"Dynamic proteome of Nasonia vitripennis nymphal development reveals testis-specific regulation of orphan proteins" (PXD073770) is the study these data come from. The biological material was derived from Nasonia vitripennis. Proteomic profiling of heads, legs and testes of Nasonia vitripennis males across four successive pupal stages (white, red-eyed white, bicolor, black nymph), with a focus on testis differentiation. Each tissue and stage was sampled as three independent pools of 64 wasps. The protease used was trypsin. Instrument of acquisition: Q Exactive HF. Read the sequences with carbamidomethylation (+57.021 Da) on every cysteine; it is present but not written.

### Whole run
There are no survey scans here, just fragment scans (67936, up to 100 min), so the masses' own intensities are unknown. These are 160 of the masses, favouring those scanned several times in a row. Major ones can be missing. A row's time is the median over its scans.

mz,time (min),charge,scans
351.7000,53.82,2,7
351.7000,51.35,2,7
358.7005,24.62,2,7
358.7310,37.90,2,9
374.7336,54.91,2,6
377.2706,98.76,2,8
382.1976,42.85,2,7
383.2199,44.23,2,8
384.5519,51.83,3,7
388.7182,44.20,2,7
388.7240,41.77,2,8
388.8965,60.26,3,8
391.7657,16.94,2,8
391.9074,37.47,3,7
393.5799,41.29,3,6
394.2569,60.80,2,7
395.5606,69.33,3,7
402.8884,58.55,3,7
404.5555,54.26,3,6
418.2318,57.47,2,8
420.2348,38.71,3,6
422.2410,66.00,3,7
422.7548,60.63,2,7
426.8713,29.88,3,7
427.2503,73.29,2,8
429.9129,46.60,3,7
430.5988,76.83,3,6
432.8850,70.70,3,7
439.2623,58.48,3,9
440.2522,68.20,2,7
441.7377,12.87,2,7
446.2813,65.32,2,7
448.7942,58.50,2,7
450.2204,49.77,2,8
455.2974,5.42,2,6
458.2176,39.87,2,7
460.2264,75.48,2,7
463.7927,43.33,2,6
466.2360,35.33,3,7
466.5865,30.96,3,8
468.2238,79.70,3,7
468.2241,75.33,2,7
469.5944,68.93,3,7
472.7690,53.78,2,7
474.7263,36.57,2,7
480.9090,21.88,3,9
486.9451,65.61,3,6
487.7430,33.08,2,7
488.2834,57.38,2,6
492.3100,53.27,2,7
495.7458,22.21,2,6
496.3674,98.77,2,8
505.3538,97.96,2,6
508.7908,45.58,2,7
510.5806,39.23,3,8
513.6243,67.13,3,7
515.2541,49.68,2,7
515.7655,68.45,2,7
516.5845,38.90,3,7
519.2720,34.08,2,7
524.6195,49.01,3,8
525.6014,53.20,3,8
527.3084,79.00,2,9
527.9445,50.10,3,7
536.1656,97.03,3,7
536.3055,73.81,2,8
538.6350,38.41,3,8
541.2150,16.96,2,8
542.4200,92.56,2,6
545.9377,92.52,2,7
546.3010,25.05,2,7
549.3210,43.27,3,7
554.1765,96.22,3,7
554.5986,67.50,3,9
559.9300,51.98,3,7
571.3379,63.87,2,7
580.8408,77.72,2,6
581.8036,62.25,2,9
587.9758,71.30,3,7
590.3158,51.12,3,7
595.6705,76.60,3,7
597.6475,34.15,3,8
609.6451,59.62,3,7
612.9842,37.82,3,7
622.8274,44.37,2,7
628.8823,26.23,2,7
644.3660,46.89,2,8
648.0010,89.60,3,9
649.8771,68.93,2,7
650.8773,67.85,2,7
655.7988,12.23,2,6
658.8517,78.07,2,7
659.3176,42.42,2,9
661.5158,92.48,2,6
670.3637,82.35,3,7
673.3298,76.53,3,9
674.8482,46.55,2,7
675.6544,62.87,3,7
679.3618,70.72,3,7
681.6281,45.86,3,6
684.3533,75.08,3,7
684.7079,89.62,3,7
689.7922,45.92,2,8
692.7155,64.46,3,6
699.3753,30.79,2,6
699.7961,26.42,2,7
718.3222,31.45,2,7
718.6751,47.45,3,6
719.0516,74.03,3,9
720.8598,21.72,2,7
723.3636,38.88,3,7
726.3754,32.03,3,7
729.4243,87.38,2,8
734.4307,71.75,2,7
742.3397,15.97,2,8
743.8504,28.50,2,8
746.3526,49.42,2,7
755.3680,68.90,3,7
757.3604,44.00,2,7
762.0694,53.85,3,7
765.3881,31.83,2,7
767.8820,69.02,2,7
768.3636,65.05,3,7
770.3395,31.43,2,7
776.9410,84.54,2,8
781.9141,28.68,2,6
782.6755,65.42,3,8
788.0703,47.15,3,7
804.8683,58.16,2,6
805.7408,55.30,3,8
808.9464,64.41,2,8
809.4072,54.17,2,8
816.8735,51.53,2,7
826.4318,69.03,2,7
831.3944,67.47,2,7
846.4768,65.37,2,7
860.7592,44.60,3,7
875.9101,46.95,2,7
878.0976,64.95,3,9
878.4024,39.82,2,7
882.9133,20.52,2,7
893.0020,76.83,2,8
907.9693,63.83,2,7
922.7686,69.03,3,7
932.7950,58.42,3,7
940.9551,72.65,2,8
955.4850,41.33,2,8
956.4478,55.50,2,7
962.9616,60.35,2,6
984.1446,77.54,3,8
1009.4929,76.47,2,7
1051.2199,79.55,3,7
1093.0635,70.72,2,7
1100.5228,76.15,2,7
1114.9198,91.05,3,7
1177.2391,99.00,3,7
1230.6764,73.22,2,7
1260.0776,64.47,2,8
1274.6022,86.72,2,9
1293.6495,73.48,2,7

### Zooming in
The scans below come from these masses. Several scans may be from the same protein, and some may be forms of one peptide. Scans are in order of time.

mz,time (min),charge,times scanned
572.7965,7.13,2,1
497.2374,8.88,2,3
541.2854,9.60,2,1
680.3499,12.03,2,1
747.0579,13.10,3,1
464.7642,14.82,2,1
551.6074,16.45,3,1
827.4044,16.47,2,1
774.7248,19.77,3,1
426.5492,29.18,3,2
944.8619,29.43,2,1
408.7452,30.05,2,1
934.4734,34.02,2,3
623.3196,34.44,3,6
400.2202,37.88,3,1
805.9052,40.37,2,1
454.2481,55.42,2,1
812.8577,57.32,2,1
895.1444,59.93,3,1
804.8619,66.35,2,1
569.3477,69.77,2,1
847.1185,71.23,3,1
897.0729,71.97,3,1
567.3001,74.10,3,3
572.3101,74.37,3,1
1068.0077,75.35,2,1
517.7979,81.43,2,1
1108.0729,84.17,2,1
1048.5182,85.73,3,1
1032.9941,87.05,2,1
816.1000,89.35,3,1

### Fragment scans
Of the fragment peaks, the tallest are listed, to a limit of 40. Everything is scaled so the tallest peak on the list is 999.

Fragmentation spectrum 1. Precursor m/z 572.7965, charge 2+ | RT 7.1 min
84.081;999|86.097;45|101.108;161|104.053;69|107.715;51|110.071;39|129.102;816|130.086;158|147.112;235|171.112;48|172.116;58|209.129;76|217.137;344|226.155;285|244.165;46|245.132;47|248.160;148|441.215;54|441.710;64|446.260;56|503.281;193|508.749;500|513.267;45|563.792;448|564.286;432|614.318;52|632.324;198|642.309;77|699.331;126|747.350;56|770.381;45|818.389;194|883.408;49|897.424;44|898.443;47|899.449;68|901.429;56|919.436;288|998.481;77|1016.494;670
Interpretation: KPTADEGPTTK
Estimated confidence: 0.99
Annotated peaks: 147.11 y1+, 248.16 y2+, 446.26 y4+, 503.28 y5+, 632.32 y6+, 747.35 y7+, 818.39 y8+, 919.44 y9+, 1016.49 y10+, 508.75 y10++, 226.16 b2+, 513.27 b5+, 642.31 b6+, 699.33 b7+, 897.42 b9+, 998.48 b10+, 129.10 y1-H2O+, 130.09 y1-NH3+, 614.32 y6-H2O+, 901.43 y9-H2O+, 209.13 b2-NH3+, 101.11 a1+, 563.79 p-H2O++, 564.29 p-NH3++, 84.08 imm(K-NH3)

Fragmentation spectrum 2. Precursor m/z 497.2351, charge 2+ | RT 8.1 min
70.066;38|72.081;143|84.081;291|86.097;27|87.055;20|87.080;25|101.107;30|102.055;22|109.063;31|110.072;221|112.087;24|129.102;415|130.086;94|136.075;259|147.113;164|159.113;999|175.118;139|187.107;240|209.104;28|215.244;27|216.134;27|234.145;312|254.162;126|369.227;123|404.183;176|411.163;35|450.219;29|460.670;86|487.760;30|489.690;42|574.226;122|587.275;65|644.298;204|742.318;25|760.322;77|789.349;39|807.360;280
Interpretation: SVYGHTDSK
Estimated confidence: 0.99
Annotated peaks: 147.11 y1+, 234.15 y2+, 450.22 y4+, 587.28 y5+, 644.30 y6+, 807.36 y7+, 404.18 y7++, 187.11 b2+, 760.32 b7+, 129.10 y1-H2O+, 130.09 y1-NH3+, 216.13 y2-H2O+, 789.35 y7-H2O+, 742.32 b7-H2O+, 159.11 a2+, 411.16 internal GHTD, 72.08 imm(V), 84.08 imm(K-NH3), 101.11 imm(K), 110.07 imm(H), 136.08 imm(Y)

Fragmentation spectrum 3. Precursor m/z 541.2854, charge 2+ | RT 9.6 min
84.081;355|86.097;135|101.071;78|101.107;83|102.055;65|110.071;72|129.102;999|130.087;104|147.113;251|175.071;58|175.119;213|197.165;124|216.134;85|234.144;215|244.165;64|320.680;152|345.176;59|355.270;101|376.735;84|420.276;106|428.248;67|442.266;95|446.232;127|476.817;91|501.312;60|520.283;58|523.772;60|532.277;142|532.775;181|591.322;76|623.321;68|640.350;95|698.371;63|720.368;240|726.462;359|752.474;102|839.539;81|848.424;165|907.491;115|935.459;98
Interpretation: RYVTAEQSK
Estimated confidence: 0.99
Annotated peaks: 147.11 y1+, 234.14 y2+, 520.28 b4+, 591.32 b5+, 720.37 b6+, 848.42 b7+, 935.46 b8+, 129.10 y1-H2O+, 130.09 y1-NH3+, 216.13 y2-H2O+, 345.18 y3-NH3+, 532.28 p-H2O++, 532.78 p-NH3++, 84.08 imm(K-NH3), 101.07 imm(Q), 101.11 imm(K), 102.06 imm(E)
Likely interfering peptide: KILPKPTRK, 2+, precursor 540.87. Ions: 355.27 b3+, 501.31 y4+, 726.46 y6+, 839.54 y7+

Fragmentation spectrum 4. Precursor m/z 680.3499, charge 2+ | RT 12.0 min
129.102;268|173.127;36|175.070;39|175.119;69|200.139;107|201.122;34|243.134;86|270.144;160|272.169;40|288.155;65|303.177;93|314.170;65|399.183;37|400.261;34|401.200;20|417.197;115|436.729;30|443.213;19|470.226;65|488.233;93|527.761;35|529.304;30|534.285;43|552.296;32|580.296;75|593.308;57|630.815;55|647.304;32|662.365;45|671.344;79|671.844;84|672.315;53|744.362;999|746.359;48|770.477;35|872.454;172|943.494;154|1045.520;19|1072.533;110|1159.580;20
Interpretation: SSLEAKPSQEQR
Estimated confidence: 0.99
Annotated peaks: 175.12 y1+, 303.18 y2+, 647.30 y5+, 744.36 y6+, 872.45 y7+, 436.73 y7++, 943.49 y8+, 1072.53 y9+, 593.31 y10++, 175.07 b2+, 288.16 b3+, 417.20 b4+, 488.23 b5+, 527.76 y9-H2O++, 270.14 b3-H2O+, 399.18 b4-H2O+, 470.23 b5-H2O+, 671.34 p-H2O++, 173.13 internal SL-CO, 200.14 internal AK, 201.12 internal SL, 243.13 internal LE, 314.17 internal LEA, 401.20 internal SLEA, 671.84 p-H2O++ isotope

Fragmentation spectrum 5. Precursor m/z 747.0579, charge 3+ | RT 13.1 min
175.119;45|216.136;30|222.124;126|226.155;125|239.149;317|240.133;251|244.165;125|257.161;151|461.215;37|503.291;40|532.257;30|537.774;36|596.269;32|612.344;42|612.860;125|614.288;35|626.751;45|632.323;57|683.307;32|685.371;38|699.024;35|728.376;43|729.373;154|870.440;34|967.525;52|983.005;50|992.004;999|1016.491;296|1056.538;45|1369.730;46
Relative to scan 1, the neutral mass is about 1094.57 Da heavier. Shared peaks include scan 1's y5+, y6+ and y10+.
Interpretation: KQPSAAASEPKKPTADEGPTTK
Estimated confidence: 0.60
Annotated peaks: 503.29 y5+, 632.32 y6+, 1016.49 y10+, 1369.73 y13+, 685.37 y13++, 992.00 y20++, 257.16 b2+, 870.44 b9+, 612.34 b12++, 983.01 y20-H2O++, 239.15 b2-H2O+, 240.13 b2-NH3+, 226.16 internal PK

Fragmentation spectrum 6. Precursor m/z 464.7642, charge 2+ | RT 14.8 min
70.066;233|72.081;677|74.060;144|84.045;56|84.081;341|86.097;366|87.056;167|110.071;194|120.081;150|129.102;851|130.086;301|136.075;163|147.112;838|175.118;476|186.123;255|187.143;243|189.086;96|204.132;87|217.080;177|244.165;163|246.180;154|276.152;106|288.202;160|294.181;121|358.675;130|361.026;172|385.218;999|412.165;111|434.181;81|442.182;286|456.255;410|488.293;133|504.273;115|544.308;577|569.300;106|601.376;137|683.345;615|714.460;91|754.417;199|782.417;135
Interpretation: RLDPSNVK
Estimated confidence: 0.99
Annotated peaks: 147.11 y1+, 246.18 y2+, 544.31 y5+, 385.22 b3+, 569.30 b5+, 683.35 b6+, 782.42 b7+, 129.10 y1-H2O+, 130.09 y1-NH3+, 276.15 b5-H2O++, 754.42 a7+, 70.07 imm(P), 72.08 imm(V), 84.08 imm(K-NH3), 86.10 imm(L/I), 87.06 imm(N)

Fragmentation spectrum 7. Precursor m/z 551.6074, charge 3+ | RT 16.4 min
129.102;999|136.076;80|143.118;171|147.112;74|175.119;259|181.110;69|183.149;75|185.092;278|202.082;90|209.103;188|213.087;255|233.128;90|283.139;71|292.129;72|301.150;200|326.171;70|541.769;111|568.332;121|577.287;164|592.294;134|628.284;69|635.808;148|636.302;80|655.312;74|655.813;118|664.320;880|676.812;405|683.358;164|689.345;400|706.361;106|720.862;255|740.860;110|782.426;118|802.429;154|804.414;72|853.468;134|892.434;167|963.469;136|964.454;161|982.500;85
Interpretation: DPIGSSNEAVDKQHR
Estimated confidence: 0.90
Annotated peaks: 175.12 y1+, 568.33 y4+, 683.36 y5+, 782.43 y6+, 853.47 y7+, 982.50 y8+, 592.29 y10++, 635.81 y11++, 664.32 y12++, 720.86 y13++, 213.09 b2+, 326.17 b3+, 655.31 y12-H2O++, 655.81 y12-NH3++, 185.09 a2+, 202.08 internal SN

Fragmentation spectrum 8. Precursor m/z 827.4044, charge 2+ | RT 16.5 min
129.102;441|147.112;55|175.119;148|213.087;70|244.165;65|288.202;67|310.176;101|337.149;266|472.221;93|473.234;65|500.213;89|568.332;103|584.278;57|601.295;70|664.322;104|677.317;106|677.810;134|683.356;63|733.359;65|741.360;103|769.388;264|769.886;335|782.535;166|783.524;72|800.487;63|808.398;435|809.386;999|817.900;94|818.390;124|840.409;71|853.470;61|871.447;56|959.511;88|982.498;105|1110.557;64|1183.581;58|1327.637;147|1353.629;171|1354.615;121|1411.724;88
Interpretation: DPIGSSNEAVDKQHR isolated at M+1
Estimated confidence: 0.99
Annotated peaks: 175.12 y1+, 568.33 y4+, 683.36 y5+, 853.47 y7+, 982.50 y8+, 1183.58 y10+, 1327.64 y12+, 664.32 y12++, 769.39 y14++, 213.09 b2+, 817.90 p-H2O++, 818.39 p-NH3++, 769.89 y14++ isotope

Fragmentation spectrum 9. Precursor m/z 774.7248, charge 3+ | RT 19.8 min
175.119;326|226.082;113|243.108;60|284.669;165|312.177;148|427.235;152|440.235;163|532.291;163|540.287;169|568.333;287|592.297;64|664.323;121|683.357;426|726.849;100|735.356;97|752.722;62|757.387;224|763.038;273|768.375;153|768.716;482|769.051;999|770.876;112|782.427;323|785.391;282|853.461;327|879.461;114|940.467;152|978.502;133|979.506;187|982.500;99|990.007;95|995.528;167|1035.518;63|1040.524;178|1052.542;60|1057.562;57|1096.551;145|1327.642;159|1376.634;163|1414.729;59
Against scan 7, this peptide measures about 669.35 Da heavier. Shared peaks include scan 7's y1+, y4+, y5+, y6+, y7+, y8+, y10++ and y12++. Shifted by that mass: that scan's b3+ to 995.53 (b9+ here).
Interpretation: QNTVARDPIGSSNEAVDKQHR
Estimated confidence: 0.99
Annotated peaks: 175.12 y1+, 312.18 y2+, 440.24 y3+, 568.33 y4+, 284.67 y4++, 683.36 y5+, 782.43 y6+, 853.46 y7+, 427.24 y7++, 982.50 y8+, 1096.55 y9+, 592.30 y10++, 1327.64 y12+, 664.32 y12++, 940.47 y17++, 990.01 y18++, 1040.52 y19++, 243.11 b2+, 785.39 b7+, 995.53 b9+, 1052.54 b10+, 735.36 b14++, 770.88 b15++, 226.08 b2-NH3+, 768.38 b7-NH3+, 978.50 b9-NH3+, 1035.52 b10-NH3+, 726.85 b14-NH3++, 768.72 p-H2O+++, 769.05 p-NH3+++

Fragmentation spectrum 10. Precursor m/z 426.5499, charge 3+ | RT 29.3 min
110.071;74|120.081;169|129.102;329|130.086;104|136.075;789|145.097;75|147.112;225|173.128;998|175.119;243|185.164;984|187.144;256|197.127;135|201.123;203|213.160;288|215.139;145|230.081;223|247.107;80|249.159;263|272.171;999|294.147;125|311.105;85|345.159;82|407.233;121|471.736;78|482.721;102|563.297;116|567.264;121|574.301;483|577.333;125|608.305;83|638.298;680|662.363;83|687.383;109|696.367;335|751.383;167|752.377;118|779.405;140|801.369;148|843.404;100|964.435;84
Interpretation: SILYDEHSVSK
Estimated confidence: 0.90
Annotated peaks: 147.11 y1+, 801.37 y7+, 964.44 y8+, 482.72 y8++, 201.12 b2+, 129.10 y1-H2O+, 130.09 y1-NH3+, 173.13 a2+, 110.07 imm(H), 136.08 imm(Y)

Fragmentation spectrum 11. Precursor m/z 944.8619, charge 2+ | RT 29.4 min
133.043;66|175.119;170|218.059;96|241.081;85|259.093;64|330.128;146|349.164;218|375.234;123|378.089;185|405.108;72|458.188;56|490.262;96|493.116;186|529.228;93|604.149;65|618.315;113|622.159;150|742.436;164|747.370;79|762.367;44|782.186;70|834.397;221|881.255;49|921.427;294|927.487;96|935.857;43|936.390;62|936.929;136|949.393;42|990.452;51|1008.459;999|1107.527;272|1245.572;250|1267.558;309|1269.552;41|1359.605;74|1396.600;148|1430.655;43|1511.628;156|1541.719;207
Interpretation: CGCDECVSSSEQDSLR
Estimated confidence: 0.99
Annotated peaks: 175.12 y1+, 375.23 y3+, 490.26 y4+, 618.32 y5+, 747.37 y6+, 834.40 y7+, 921.43 y8+, 1008.46 y9+, 1107.53 y10+, 1267.56 y11+, 1396.60 y12+, 1511.63 y13+, 218.06 b2+, 378.09 b3+, 493.12 b4+, 622.16 b5+, 782.19 b6+, 881.26 b7+, 990.45 y9-H2O+, 604.15 b5-H2O+, 133.04 a1+, 935.86 p-H2O++, 405.11 internal CDE

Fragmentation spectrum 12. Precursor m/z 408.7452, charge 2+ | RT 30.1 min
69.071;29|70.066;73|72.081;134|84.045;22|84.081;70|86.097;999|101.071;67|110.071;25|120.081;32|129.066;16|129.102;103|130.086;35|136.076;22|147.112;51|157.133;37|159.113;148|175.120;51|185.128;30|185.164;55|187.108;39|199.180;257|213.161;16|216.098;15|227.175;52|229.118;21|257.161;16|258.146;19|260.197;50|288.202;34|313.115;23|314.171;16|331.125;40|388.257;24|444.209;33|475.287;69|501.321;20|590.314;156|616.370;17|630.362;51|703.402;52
Interpretation: ILDSQLK
Estimated confidence: 0.99
Annotated peaks: 147.11 y1+, 260.20 y2+, 388.26 y3+, 475.29 y4+, 590.31 y5+, 703.40 y6+, 227.18 b2+, 129.10 y1-H2O+, 130.09 y1-NH3+, 199.18 a2+, 216.10 internal SQ, 229.12 internal LD, 313.12 internal DSQ-H2O, 331.13 internal DSQ, 444.21 internal LDSQ, 84.05 imm(Q-NH3), 84.08 imm(K-NH3), 86.10 imm(L/I), 101.07 imm(Q)

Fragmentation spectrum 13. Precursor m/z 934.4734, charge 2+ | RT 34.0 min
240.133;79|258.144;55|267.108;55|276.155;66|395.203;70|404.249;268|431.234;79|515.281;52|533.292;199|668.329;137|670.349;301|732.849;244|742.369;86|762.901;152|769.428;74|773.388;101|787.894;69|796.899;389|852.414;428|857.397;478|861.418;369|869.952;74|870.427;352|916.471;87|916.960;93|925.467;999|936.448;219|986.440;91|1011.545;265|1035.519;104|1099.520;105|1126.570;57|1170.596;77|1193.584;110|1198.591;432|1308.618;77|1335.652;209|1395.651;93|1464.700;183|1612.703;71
Interpretation: EVDRLEDELVHEKEK
Estimated confidence: 0.99
Annotated peaks: 276.16 y2+, 404.25 y3+, 533.29 y4+, 670.35 y5+, 1011.55 y8+, 1126.57 y9+, 762.90 y12++, 869.95 y14++, 742.37 b6+, 857.40 b7+, 986.44 b8+, 1099.52 b9+, 1198.59 b10+, 1335.65 b11+, 668.33 b11++, 1464.70 b12+, 732.85 b12++, 796.90 b13++, 861.42 b14++, 258.14 y2-H2O+, 515.28 y4-H2O+, 787.89 b13-H2O++, 852.41 b14-H2O++, 1170.60 a10+, 925.47 p-H2O++, 267.11 internal HE, 395.20 internal HEK

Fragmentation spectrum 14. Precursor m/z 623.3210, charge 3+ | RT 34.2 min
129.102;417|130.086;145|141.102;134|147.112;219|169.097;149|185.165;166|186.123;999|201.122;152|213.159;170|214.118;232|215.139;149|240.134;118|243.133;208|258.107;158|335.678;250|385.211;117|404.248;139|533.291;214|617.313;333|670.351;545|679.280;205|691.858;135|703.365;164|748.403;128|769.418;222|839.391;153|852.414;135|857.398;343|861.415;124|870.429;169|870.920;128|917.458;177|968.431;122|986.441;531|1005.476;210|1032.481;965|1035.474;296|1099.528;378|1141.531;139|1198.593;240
Same neutral mass as scan 13, at another charge and at about the same time. The peaks in common include scan 13's b7+, b8+, b9+, b10+, b14++, y3+, y4+ and y5+.
Interpretation: EVDRLEDELVHEKEK
Estimated confidence: 0.99
Annotated peaks: 147.11 y1+, 404.25 y3+, 533.29 y4+, 670.35 y5+, 335.68 y5++, 769.42 y6+, 385.21 y6++, 857.40 b7+, 986.44 b8+, 1099.53 b9+, 1198.59 b10+, 861.42 b14++, 129.10 y1-H2O+, 130.09 y1-NH3+, 839.39 b7-H2O+, 968.43 b8-H2O+, 852.41 b14-H2O++, 201.12 a2+, 617.31 p-H2O+++, 185.17 internal LV-CO, 213.16 internal LV, 215.14 internal LE-CO, 243.13 internal LE

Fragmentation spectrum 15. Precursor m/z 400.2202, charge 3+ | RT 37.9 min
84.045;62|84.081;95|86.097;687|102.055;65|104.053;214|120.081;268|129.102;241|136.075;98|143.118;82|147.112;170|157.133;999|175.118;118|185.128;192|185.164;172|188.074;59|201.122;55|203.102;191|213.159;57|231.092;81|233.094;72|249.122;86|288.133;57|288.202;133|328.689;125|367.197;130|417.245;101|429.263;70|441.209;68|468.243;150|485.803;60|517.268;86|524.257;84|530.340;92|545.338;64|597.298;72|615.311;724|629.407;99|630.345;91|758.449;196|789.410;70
Interpretation: [-17.0265]-QLDKEGKIER
Estimated confidence: 0.55
Annotated peaks: 175.12 y1+, 417.25 y3+, 545.34 y4+, 468.24 b4+, 84.05 a1+, 84.08 imm(K-NH3), 86.10 imm(L/I), 102.06 imm(E)

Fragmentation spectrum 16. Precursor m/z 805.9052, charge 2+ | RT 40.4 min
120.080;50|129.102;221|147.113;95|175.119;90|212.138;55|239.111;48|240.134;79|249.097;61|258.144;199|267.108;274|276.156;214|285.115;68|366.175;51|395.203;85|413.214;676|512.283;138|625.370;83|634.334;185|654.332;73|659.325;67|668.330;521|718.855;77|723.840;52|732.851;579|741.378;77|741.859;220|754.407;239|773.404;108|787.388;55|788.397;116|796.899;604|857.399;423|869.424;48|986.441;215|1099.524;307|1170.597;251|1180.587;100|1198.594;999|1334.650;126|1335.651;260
Relative to scan 13, this peptide measures about 257.14 Da lighter. Shared peaks include scan 13's b7+, b8+, b9+, b10+, b11+, b11++, b12++ and y2+. Shifted by that mass, divided by the ion's charge: that scan's y3+ to 147.11 (y1+ here), y5+ to 413.21 (y3+ here), y8+ to 754.41 (y6+ here), y12++ to 634.33 (y10++ here), y14++ to 741.38 (y12++ here).
Interpretation: EVDRLEDELVHEK
Estimated confidence: 0.99
Annotated peaks: 147.11 y1+, 276.16 y2+, 413.21 y3+, 512.28 y4+, 625.37 y5+, 754.41 y6+, 634.33 y10++, 741.38 y12++, 857.40 b7+, 986.44 b8+, 1099.52 b9+, 1198.59 b10+, 1335.65 b11+, 668.33 b11++, 732.85 b12++, 129.10 y1-H2O+, 258.14 y2-H2O+, 395.20 y3-H2O+, 1180.59 b10-H2O+, 659.33 b11-H2O++, 723.84 b12-H2O++, 1170.60 a10+, 796.90 p-H2O++, 239.11 internal HE-CO, 249.10 internal HE-H2O, 267.11 internal HE, 366.18 internal VHE

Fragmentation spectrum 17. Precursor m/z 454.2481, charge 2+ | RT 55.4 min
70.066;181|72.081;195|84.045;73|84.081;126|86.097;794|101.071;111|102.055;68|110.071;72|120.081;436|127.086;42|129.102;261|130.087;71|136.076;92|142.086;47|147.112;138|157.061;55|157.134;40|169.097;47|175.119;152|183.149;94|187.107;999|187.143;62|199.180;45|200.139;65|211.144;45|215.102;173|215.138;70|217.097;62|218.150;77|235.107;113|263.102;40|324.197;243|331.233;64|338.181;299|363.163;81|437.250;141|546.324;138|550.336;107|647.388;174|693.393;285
Interpretation: DVFSQIAK
Estimated confidence: 0.99
Annotated peaks: 147.11 y1+, 218.15 y2+, 331.23 y3+, 546.32 y5+, 693.39 y6+, 215.10 b2+, 129.10 y1-H2O+, 130.09 y1-NH3+, 200.14 y2-H2O+, 187.11 a2+, 217.10 internal FS-H2O, 235.11 internal FS, 72.08 imm(V), 84.05 imm(Q-NH3), 84.08 imm(K-NH3), 86.10 imm(L/I), 101.07 imm(Q), 120.08 imm(F)

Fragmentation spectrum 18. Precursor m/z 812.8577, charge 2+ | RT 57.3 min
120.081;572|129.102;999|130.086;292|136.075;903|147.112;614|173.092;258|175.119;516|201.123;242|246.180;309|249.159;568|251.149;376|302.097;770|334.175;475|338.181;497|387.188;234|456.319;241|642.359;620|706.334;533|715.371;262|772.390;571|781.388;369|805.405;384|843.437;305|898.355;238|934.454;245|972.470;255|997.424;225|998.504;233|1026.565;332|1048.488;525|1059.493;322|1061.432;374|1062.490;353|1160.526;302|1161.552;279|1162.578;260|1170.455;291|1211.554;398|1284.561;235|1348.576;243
Interpretation: YIGMVYSGM[+15.9949]GPDYR
Estimated confidence: 0.99
Annotated peaks: 175.12 y1+, 338.18 y2+, 1061.43 y9+, 1348.58 y12+, 334.18 b3+, 1284.56 y12-CH4SO+, 249.16 a2+, 136.08 imm(Y)
Likely interfering peptide: ADDLYNEVTQDASGK, 2+, precursor 813.37. Ions: 147.11 y1+, 302.10 b3+, 706.33 y7+, 805.41 y8+, 1048.49 y10+, 1211.55 y11+

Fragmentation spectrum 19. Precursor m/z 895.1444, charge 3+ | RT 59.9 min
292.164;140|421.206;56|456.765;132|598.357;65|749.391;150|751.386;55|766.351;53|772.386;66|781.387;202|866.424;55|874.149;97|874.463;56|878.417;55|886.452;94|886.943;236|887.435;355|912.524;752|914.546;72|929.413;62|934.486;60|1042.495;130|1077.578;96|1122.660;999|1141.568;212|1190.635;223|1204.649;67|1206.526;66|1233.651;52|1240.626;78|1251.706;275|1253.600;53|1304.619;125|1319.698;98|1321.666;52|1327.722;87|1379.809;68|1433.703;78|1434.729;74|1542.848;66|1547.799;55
Interpretation: KM[+15.9949]AQQYYLVYKEPIPTAQLVQR
Estimated confidence: 0.90
Annotated peaks: 912.52 y8+, 456.77 y8++, 1122.66 y10+, 1251.71 y11+, 1379.81 y12+, 1542.85 y13+, 1204.65 y20++, 766.35 b6+, 929.41 b7+, 1042.50 b8+, 1141.57 b9+, 1304.62 b10+, 781.39 b12++, 886.45 b14++, 1240.63 b10-CH4SO+, 772.39 b12-H2O++, 292.16 internal YK, 421.21 internal YKE

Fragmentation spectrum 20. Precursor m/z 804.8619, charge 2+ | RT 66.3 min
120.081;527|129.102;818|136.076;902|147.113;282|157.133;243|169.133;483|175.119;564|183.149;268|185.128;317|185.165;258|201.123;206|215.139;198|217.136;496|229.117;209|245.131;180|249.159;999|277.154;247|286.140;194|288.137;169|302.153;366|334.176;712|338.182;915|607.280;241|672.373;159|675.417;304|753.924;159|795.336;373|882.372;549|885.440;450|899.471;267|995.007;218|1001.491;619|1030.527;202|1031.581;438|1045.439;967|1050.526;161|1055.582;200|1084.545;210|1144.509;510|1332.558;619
Relative to scan 18, this peptide measures about 15.99 Da lighter. Recurring here: that scan's b3+, y1+ and y2+. Shifted by that mass: that scan's y9+ to 1045.44, y12+ to 1332.56.
Interpretation: YIGMVYSGMGPDYR
Estimated confidence: 0.99
Annotated peaks: 175.12 y1+, 338.18 y2+, 607.28 y5+, 795.34 y7+, 882.37 y8+, 1045.44 y9+, 1144.51 y10+, 1332.56 y12+, 277.15 b2+, 334.18 b3+, 249.16 a2+, 288.14 internal GMV, 302.15 internal IGM, 136.08 imm(Y)

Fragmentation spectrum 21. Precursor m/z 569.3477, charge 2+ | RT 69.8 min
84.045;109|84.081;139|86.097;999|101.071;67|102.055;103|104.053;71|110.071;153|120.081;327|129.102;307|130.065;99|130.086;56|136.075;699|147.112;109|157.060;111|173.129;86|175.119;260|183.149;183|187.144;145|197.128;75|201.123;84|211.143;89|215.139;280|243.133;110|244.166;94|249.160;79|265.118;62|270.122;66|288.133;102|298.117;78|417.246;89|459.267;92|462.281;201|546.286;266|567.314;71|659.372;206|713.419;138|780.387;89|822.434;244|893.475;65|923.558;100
Interpretation: LTPIQLDLPK
Estimated confidence: 0.90
Annotated peaks: 147.11 y1+, 244.17 y2+, 713.42 y6+, 923.56 y8+, 462.28 y8++, 215.14 b2+, 129.10 y1-H2O+, 130.09 y1-NH3+, 197.13 b2-H2O+, 187.14 a2+, 567.31 internal PIQLD, 84.05 imm(Q-NH3), 84.08 imm(K-NH3), 86.10 imm(L/I), 101.07 imm(Q)
Likely interfering peptide: EWYIEIER, 2+, precursor 569.28. Ions: 175.12 y1+, 417.25 y3+, 546.29 y4+, 659.37 y5+, 822.43 y6+

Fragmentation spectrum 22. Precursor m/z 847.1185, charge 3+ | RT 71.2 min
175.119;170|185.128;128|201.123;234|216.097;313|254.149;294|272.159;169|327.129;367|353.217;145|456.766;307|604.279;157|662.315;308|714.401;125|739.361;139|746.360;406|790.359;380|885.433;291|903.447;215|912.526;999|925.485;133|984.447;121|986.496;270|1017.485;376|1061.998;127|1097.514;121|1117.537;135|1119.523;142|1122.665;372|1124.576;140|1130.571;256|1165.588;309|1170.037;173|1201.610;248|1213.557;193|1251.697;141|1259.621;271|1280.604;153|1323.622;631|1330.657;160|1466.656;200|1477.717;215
Relative to scan 19, the neutral mass is about 144.08 Da lighter. Shared peaks include that scan's y8+, y8++, y10+ and y11+.
Interpretation: MAQQYYLVYKEPIPTAQLVQR
Estimated confidence: 0.60
Annotated peaks: 175.12 y1+, 912.53 y8+, 456.77 y8++, 1122.67 y10+, 1251.70 y11+
Likely interfering peptide: SQFEALNIWYEHR, 2+, precursor 846.91. Ions: 216.10 b2+, 604.28 y4+, 790.36 y5+, 903.45 y6+, 1017.49 y7+, 1130.57 y8+, 1201.61 y9+, 1330.66 y10+, 1477.72 y11+

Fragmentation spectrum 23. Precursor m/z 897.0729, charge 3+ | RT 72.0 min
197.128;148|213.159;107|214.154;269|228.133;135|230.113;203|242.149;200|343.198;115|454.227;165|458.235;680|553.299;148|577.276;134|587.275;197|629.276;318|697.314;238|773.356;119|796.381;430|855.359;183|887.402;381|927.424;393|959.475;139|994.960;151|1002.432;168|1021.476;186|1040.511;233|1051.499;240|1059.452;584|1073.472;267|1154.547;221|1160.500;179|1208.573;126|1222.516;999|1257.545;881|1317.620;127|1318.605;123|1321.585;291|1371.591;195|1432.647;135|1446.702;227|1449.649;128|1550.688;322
Interpretation: TSHELEVMLNYNPSGENWEPGER isolated at M+1
Estimated confidence: 0.95
Annotated peaks: 458.24 y4+, 587.28 y5+, 773.36 y6+, 887.40 y7+, 1073.47 y9+, 1160.50 y10+, 1257.55 y11+, 629.28 y11++, 1371.59 y12+, 697.31 b6+, 796.38 b7+, 927.42 b8+, 1040.51 b9+, 1154.55 b10+, 1317.62 b11+, 228.13 internal LN

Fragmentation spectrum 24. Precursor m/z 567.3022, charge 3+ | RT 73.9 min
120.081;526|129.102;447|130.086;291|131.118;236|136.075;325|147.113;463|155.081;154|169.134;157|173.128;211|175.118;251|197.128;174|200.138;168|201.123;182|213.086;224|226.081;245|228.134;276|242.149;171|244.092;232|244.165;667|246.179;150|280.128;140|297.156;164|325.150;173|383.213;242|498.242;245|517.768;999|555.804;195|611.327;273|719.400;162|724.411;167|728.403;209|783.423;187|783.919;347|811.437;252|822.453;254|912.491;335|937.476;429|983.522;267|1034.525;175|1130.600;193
Interpretation: ENVQVFATSLLDHAR
Estimated confidence: 0.90
Annotated peaks: 175.12 y1+, 383.21 y3+, 498.24 y4+, 611.33 y5+, 724.41 y6+, 811.44 y7+, 912.49 y8+, 983.52 y9+, 1130.60 y10+, 244.09 b2+, 297.16 y5-H2O++, 226.08 b2-H2O+, 325.15 b3-H2O+, 120.08 imm(F)

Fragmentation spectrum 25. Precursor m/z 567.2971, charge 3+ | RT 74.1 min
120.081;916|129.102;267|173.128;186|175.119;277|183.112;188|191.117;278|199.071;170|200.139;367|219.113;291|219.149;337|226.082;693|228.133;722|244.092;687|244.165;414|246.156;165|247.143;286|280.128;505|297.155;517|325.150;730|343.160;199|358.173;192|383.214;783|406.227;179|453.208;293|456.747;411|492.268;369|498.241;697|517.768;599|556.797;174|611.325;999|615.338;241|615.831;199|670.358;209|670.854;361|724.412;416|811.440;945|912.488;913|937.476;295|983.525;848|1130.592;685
The same precursor as scan 24 and at about the same time. Recurring here: that scan's y3+, y4+, y5+, y6+, y7+, y8+, y9+ and y10+.
Interpretation: ENVQVFATSLLDHAR
Estimated confidence: 0.99
Annotated peaks: 175.12 y1+, 246.16 y2+, 383.21 y3+, 498.24 y4+, 611.33 y5+, 724.41 y6+, 811.44 y7+, 406.23 y7++, 912.49 y8+, 456.75 y8++, 983.53 y9+, 492.27 y9++, 1130.59 y10+, 615.34 y11++, 244.09 b2+, 343.16 b3+, 556.80 y10-H2O++, 670.36 y12-H2O++, 670.85 y12-NH3++, 226.08 b2-H2O+, 325.15 b3-H2O+, 453.21 b4-H2O+, 191.12 internal FA-CO, 200.14 internal VQ-CO, 219.11 internal FA, 219.15 internal VF-CO, 228.13 internal VQ, 247.14 internal VF, 120.08 imm(F)

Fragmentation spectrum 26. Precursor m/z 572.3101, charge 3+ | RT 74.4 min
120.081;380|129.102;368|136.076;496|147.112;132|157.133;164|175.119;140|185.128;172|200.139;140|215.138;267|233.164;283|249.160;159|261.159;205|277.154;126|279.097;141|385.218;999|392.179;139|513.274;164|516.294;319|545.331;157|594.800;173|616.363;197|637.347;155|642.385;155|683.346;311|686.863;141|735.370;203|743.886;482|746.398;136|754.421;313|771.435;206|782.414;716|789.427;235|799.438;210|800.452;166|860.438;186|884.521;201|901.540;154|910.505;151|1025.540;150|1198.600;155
Compared with scan 6, the neutral mass is about 786.39 Da heavier. The peaks in common include that scan's b3+, b6+ and b7+.
Interpretation: RLDPSNVKDYLANIP
Estimated confidence: 0.99
Annotated peaks: 385.22 b3+, 683.35 b6+, 782.41 b7+, 910.51 b8+, 1025.54 b9+, 513.27 b9++, 594.80 b10++, 686.86 b12++, 743.89 b13++, 735.37 b13-NH3++, 754.42 a7+, 157.13 internal LA-CO, 185.13 internal LA, 249.16 internal YL-CO, 277.15 internal YL, 279.10 internal DY, 392.18 internal DYL, 136.08 imm(Y)

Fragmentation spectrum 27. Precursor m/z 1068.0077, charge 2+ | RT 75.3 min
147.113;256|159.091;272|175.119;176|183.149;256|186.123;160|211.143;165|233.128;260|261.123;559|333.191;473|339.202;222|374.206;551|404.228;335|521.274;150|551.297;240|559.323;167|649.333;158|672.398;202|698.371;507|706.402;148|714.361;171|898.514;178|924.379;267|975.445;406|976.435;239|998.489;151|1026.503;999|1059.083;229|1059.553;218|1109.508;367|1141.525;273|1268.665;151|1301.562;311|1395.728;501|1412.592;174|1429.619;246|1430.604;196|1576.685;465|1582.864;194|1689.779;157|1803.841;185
Interpretation: GKPYLFQCDPSGAYFAWK
Estimated confidence: 0.99
Annotated peaks: 147.11 y1+, 333.19 y2+, 404.23 y3+, 551.30 y4+, 714.36 y5+, 1026.50 y9+, 1141.53 y10+, 1301.56 y11+, 1429.62 y12+, 1576.69 y13+, 1689.78 y14+, 975.45 y16++, 186.12 b2+, 559.32 b5+, 1109.51 b9+, 1412.59 y12-NH3+, 233.13 internal PY-CO, 261.12 internal PY, 374.21 internal PYL, 521.27 internal PYLF, 649.33 internal PYLFQ, 159.09 imm(W)

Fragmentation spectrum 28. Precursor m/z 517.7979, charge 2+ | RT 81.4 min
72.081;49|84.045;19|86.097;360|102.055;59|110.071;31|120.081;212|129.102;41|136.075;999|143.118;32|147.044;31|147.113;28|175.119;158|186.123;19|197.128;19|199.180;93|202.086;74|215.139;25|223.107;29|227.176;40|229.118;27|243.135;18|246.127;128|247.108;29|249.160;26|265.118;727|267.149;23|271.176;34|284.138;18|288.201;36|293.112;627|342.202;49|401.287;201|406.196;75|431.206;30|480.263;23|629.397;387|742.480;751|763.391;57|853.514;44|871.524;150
Interpretation: YELIDILR
Estimated confidence: 0.99
Annotated peaks: 175.12 y1+, 288.20 y2+, 401.29 y3+, 629.40 y5+, 742.48 y6+, 871.52 y7+, 293.11 b2+, 406.20 b3+, 271.18 y2-NH3+, 853.51 y7-H2O+, 265.12 a2+, 199.18 internal LI-CO, 215.14 internal EL-CO, 227.18 internal LI, 229.12 internal ID, 243.14 internal EL, 342.20 internal LID, 84.05 imm(E-H2O), 86.10 imm(L/I), 102.06 imm(E), 136.08 imm(Y)

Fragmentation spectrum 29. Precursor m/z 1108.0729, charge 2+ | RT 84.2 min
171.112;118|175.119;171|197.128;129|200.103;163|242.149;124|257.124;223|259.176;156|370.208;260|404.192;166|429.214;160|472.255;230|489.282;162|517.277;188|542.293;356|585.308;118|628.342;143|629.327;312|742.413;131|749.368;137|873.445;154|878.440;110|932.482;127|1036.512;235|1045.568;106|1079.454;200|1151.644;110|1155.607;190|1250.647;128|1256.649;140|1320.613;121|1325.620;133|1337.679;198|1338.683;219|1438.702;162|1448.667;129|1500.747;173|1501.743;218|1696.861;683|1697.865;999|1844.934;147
Interpretation: LGAQFPVYSTIYMLSPNSPK isolated at M+2
Estimated confidence: 0.99
Annotated peaks: 542.29 y5+, 629.33 y6+, 742.41 y7+, 873.45 y8+, 1036.51 y9+, 1250.65 y11+, 1337.68 y12+, 1500.75 y13+, 1696.86 y15+, 171.11 b2+, 242.15 b3+, 370.21 b4+, 517.28 b5+, 489.28 a5+, 257.12 internal GAQ, 404.19 internal GAQF, 429.21 internal MLSP, 472.26 internal QFPV, 1338.68 y12+ isotope, 1501.74 y13+ isotope, 1697.87 y15+ isotope

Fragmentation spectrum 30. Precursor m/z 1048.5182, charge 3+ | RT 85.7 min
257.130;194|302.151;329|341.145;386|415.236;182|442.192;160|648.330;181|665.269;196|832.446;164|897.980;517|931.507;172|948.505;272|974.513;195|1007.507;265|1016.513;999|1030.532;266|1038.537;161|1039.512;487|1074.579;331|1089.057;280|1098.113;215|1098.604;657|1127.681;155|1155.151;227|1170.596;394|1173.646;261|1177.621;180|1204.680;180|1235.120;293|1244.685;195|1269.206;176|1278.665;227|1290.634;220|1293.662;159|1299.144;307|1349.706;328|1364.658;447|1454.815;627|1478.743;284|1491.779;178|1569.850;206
Interpretation: VAMLMQEYTQSGGVRPFGVSLLICGWDK isolated at M+1
Estimated confidence: 0.90
Annotated peaks: 665.27 y5+, 1491.78 y13+, 974.51 y18++, 1038.54 y19++, 1089.06 y20++, 1170.60 y21++, 1235.12 y22++, 1299.14 y23++, 1364.66 y24++, 302.15 b3+, 415.24 b4+, 1290.63 y23-NH3++

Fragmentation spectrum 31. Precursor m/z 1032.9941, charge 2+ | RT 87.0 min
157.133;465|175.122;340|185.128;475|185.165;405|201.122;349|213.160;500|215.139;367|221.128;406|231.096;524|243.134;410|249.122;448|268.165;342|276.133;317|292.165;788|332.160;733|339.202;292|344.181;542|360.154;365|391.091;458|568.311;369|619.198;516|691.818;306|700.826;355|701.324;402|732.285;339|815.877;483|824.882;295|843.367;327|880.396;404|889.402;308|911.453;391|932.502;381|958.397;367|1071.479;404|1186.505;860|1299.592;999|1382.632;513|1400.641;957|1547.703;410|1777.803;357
Interpretation: YKYICDDLDLTFTELVG
Estimated confidence: 0.99
Annotated peaks: 292.17 b2+, 568.31 b4+, 843.37 b6+, 958.40 b7+, 1071.48 b8+, 1186.51 b9+, 1299.59 b10+, 1400.64 b11+, 700.83 b11++, 1547.70 b12+, 824.88 b13++, 1777.80 b14+, 889.40 b14++, 1382.63 b11-H2O+, 691.82 b11-H2O++, 815.88 b13-H2O++, 880.40 b14-H2O++, 185.17 internal LV-CO, 213.16 internal LV, 215.14 internal LT, 221.13 internal TF-CO, 231.10 internal TE, 243.13 internal EL, 249.12 internal TF, 344.18 internal TEL, 391.09 internal CDD, 701.32 b11++ isotope

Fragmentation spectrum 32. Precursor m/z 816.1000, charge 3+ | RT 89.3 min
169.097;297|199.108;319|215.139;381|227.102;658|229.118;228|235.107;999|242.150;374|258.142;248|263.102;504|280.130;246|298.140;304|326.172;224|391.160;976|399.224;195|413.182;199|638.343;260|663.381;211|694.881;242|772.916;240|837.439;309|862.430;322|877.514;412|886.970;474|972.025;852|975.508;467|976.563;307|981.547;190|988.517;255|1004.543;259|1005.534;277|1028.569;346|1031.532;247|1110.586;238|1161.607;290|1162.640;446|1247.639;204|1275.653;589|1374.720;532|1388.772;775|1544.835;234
Interpretation: DFQIGIVEGIVNSVIQNEKESK
Estimated confidence: 0.99
Annotated peaks: 862.43 y7+, 975.51 y8+, 1161.61 y10+, 1275.65 y11+, 1374.72 y12+, 1544.84 y14+, 772.92 y14++, 837.44 y15++, 886.97 y16++, 972.03 y18++, 1028.57 y19++, 263.10 b2+, 391.16 b3+, 235.11 a2+, 229.12 internal VE, 242.15 internal QI, 258.14 internal EK, 399.22 internal GIVE

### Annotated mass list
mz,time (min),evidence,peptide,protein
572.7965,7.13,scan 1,KPTADEGPTTK,Transient receptor ion channel domain-containing protein (A0A7M7IXE4)
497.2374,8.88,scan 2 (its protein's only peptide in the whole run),SVYGHTDSK,Endonuclease/exonuclease/phosphatase domain-containing protein (A0A7M7H7C7) (rests on one peptide)
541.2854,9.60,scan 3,RYVTAEQSK,Transient receptor ion channel domain-containing protein (A0A7M7IXE4)
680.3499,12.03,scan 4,SSLEAKPSQEQR,Transient receptor ion channel domain-containing protein (A0A7M7IXE4)
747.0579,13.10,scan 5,KQPSAAASEPKKPTADEGPTTK (uncertain),"Transient receptor ion channel domain-containing protein (A0A7M7IXE4), if the peptide is right"
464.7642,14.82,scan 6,RLDPSNVK,Proteasome subunit alpha type (A0A7M7G9N9)
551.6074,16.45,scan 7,DPIGSSNEAVDKQHR,Transient receptor ion channel domain-containing protein (A0A7M7IXE4)
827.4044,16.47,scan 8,DPIGSSNEAVDKQHR isolated at M+1,Transient receptor ion channel domain-containing protein (A0A7M7IXE4)
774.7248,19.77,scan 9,QNTVARDPIGSSNEAVDKQHR,Transient receptor ion channel domain-containing protein (A0A7M7IXE4)
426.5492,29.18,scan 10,SILYDEHSVSK,Proteasome subunit alpha type (A0A7M7G9N9)
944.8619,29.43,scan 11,CGCDECVSSSEQDSLR,Transient receptor ion channel domain-containing protein (A0A7M7IXE4)
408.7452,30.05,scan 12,ILDSQLK,Tropomyosin (A0A7M7QTT8)
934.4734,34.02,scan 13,EVDRLEDELVHEKEK,Tropomyosin (A0A7M7QTT8)
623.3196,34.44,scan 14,EVDRLEDELVHEKEK,Tropomyosin (A0A7M7QTT8)
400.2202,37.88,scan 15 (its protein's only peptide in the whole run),[-17.0265]-QLDKEGKIER (uncertain),"Uncharacterized protein (A0A7M6UVG1), if the peptide is right (rests on one peptide)"
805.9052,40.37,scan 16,EVDRLEDELVHEK,Tropomyosin (A0A7M7QTT8)
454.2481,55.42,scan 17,DVFSQIAK,Transient receptor ion channel domain-containing protein (A0A7M7IXE4)
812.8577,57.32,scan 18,YIGMVYSGM[+15.9949]GPDYR,Proteasome subunit alpha type (A0A7M7G9N9)
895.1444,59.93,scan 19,KM[+15.9949]AQQYYLVYKEPIPTAQLVQR,Proteasome subunit alpha type (A0A7M7G9N9)
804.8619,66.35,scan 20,YIGMVYSGMGPDYR,Proteasome subunit alpha type (A0A7M7G9N9)
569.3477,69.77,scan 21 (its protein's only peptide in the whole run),LTPIQLDLPK,Transmembrane protein 65 (A0A7M7G1T1) (rests on one peptide)
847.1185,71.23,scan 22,MAQQYYLVYKEPIPTAQLVQR (uncertain),"Proteasome subunit alpha type (A0A7M7G9N9), if the peptide is right"
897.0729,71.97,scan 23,TSHELEVMLNYNPSGENWEPGER isolated at M+1,Transient receptor ion channel domain-containing protein (A0A7M7IXE4)
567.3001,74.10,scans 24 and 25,ENVQVFATSLLDHAR,Transient receptor ion channel domain-containing protein (A0A7M7IXE4)
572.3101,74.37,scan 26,RLDPSNVKDYLANIP,Proteasome subunit alpha type (A0A7M7G9N9)
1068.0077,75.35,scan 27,GKPYLFQCDPSGAYFAWK,Proteasome subunit alpha type (A0A7M7G9N9)
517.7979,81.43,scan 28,YELIDILR,Transient receptor ion channel domain-containing protein (A0A7M7IXE4)
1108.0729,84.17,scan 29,LGAQFPVYSTIYMLSPNSPK isolated at M+2,Transient receptor ion channel domain-containing protein (A0A7M7IXE4)
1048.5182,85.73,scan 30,VAMLMQEYTQSGGVRPFGVSLLICGWDK isolated at M+1,Proteasome subunit alpha type (A0A7M7G9N9)
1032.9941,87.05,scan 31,YKYICDDLDLTFTELVG,Tropomyosin (A0A7M7QTT8)
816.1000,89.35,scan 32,DFQIGIVEGIVNSVIQNEKESK,Transient receptor ion channel domain-containing protein (A0A7M7IXE4)

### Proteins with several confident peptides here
- Scans 1, 3, 4, 7, 8, 9, 11, 17, 23, 24, 25, 28, 29 and 32: 12 peptides of Transient receptor ion channel domain-containing protein (100121718, A0A7M7IXE4). These scans cover residues 183-198, 253-290, 343-362, 747-755, 778-785, 816-845, 866-886, 1007-1018 and 1056-1066 of its 1082 residues. Scan 5 may belong here too.
- Scans 6, 10, 18, 19, 20, 26, 27 and 30: 7 peptides of Proteasome subunit alpha type (100115262, A0A7M7G9N9). These scans cover residues 54-64, 71-84, 92-159 and 220-234 of its 234 residues. Scan 22 may belong here too.
- Scans 12, 13, 14, 16 and 31: 4 peptides of Tropomyosin (A0A7M7QTT8). These scans cover residues 227-233 and 252-283 of its 283 residues.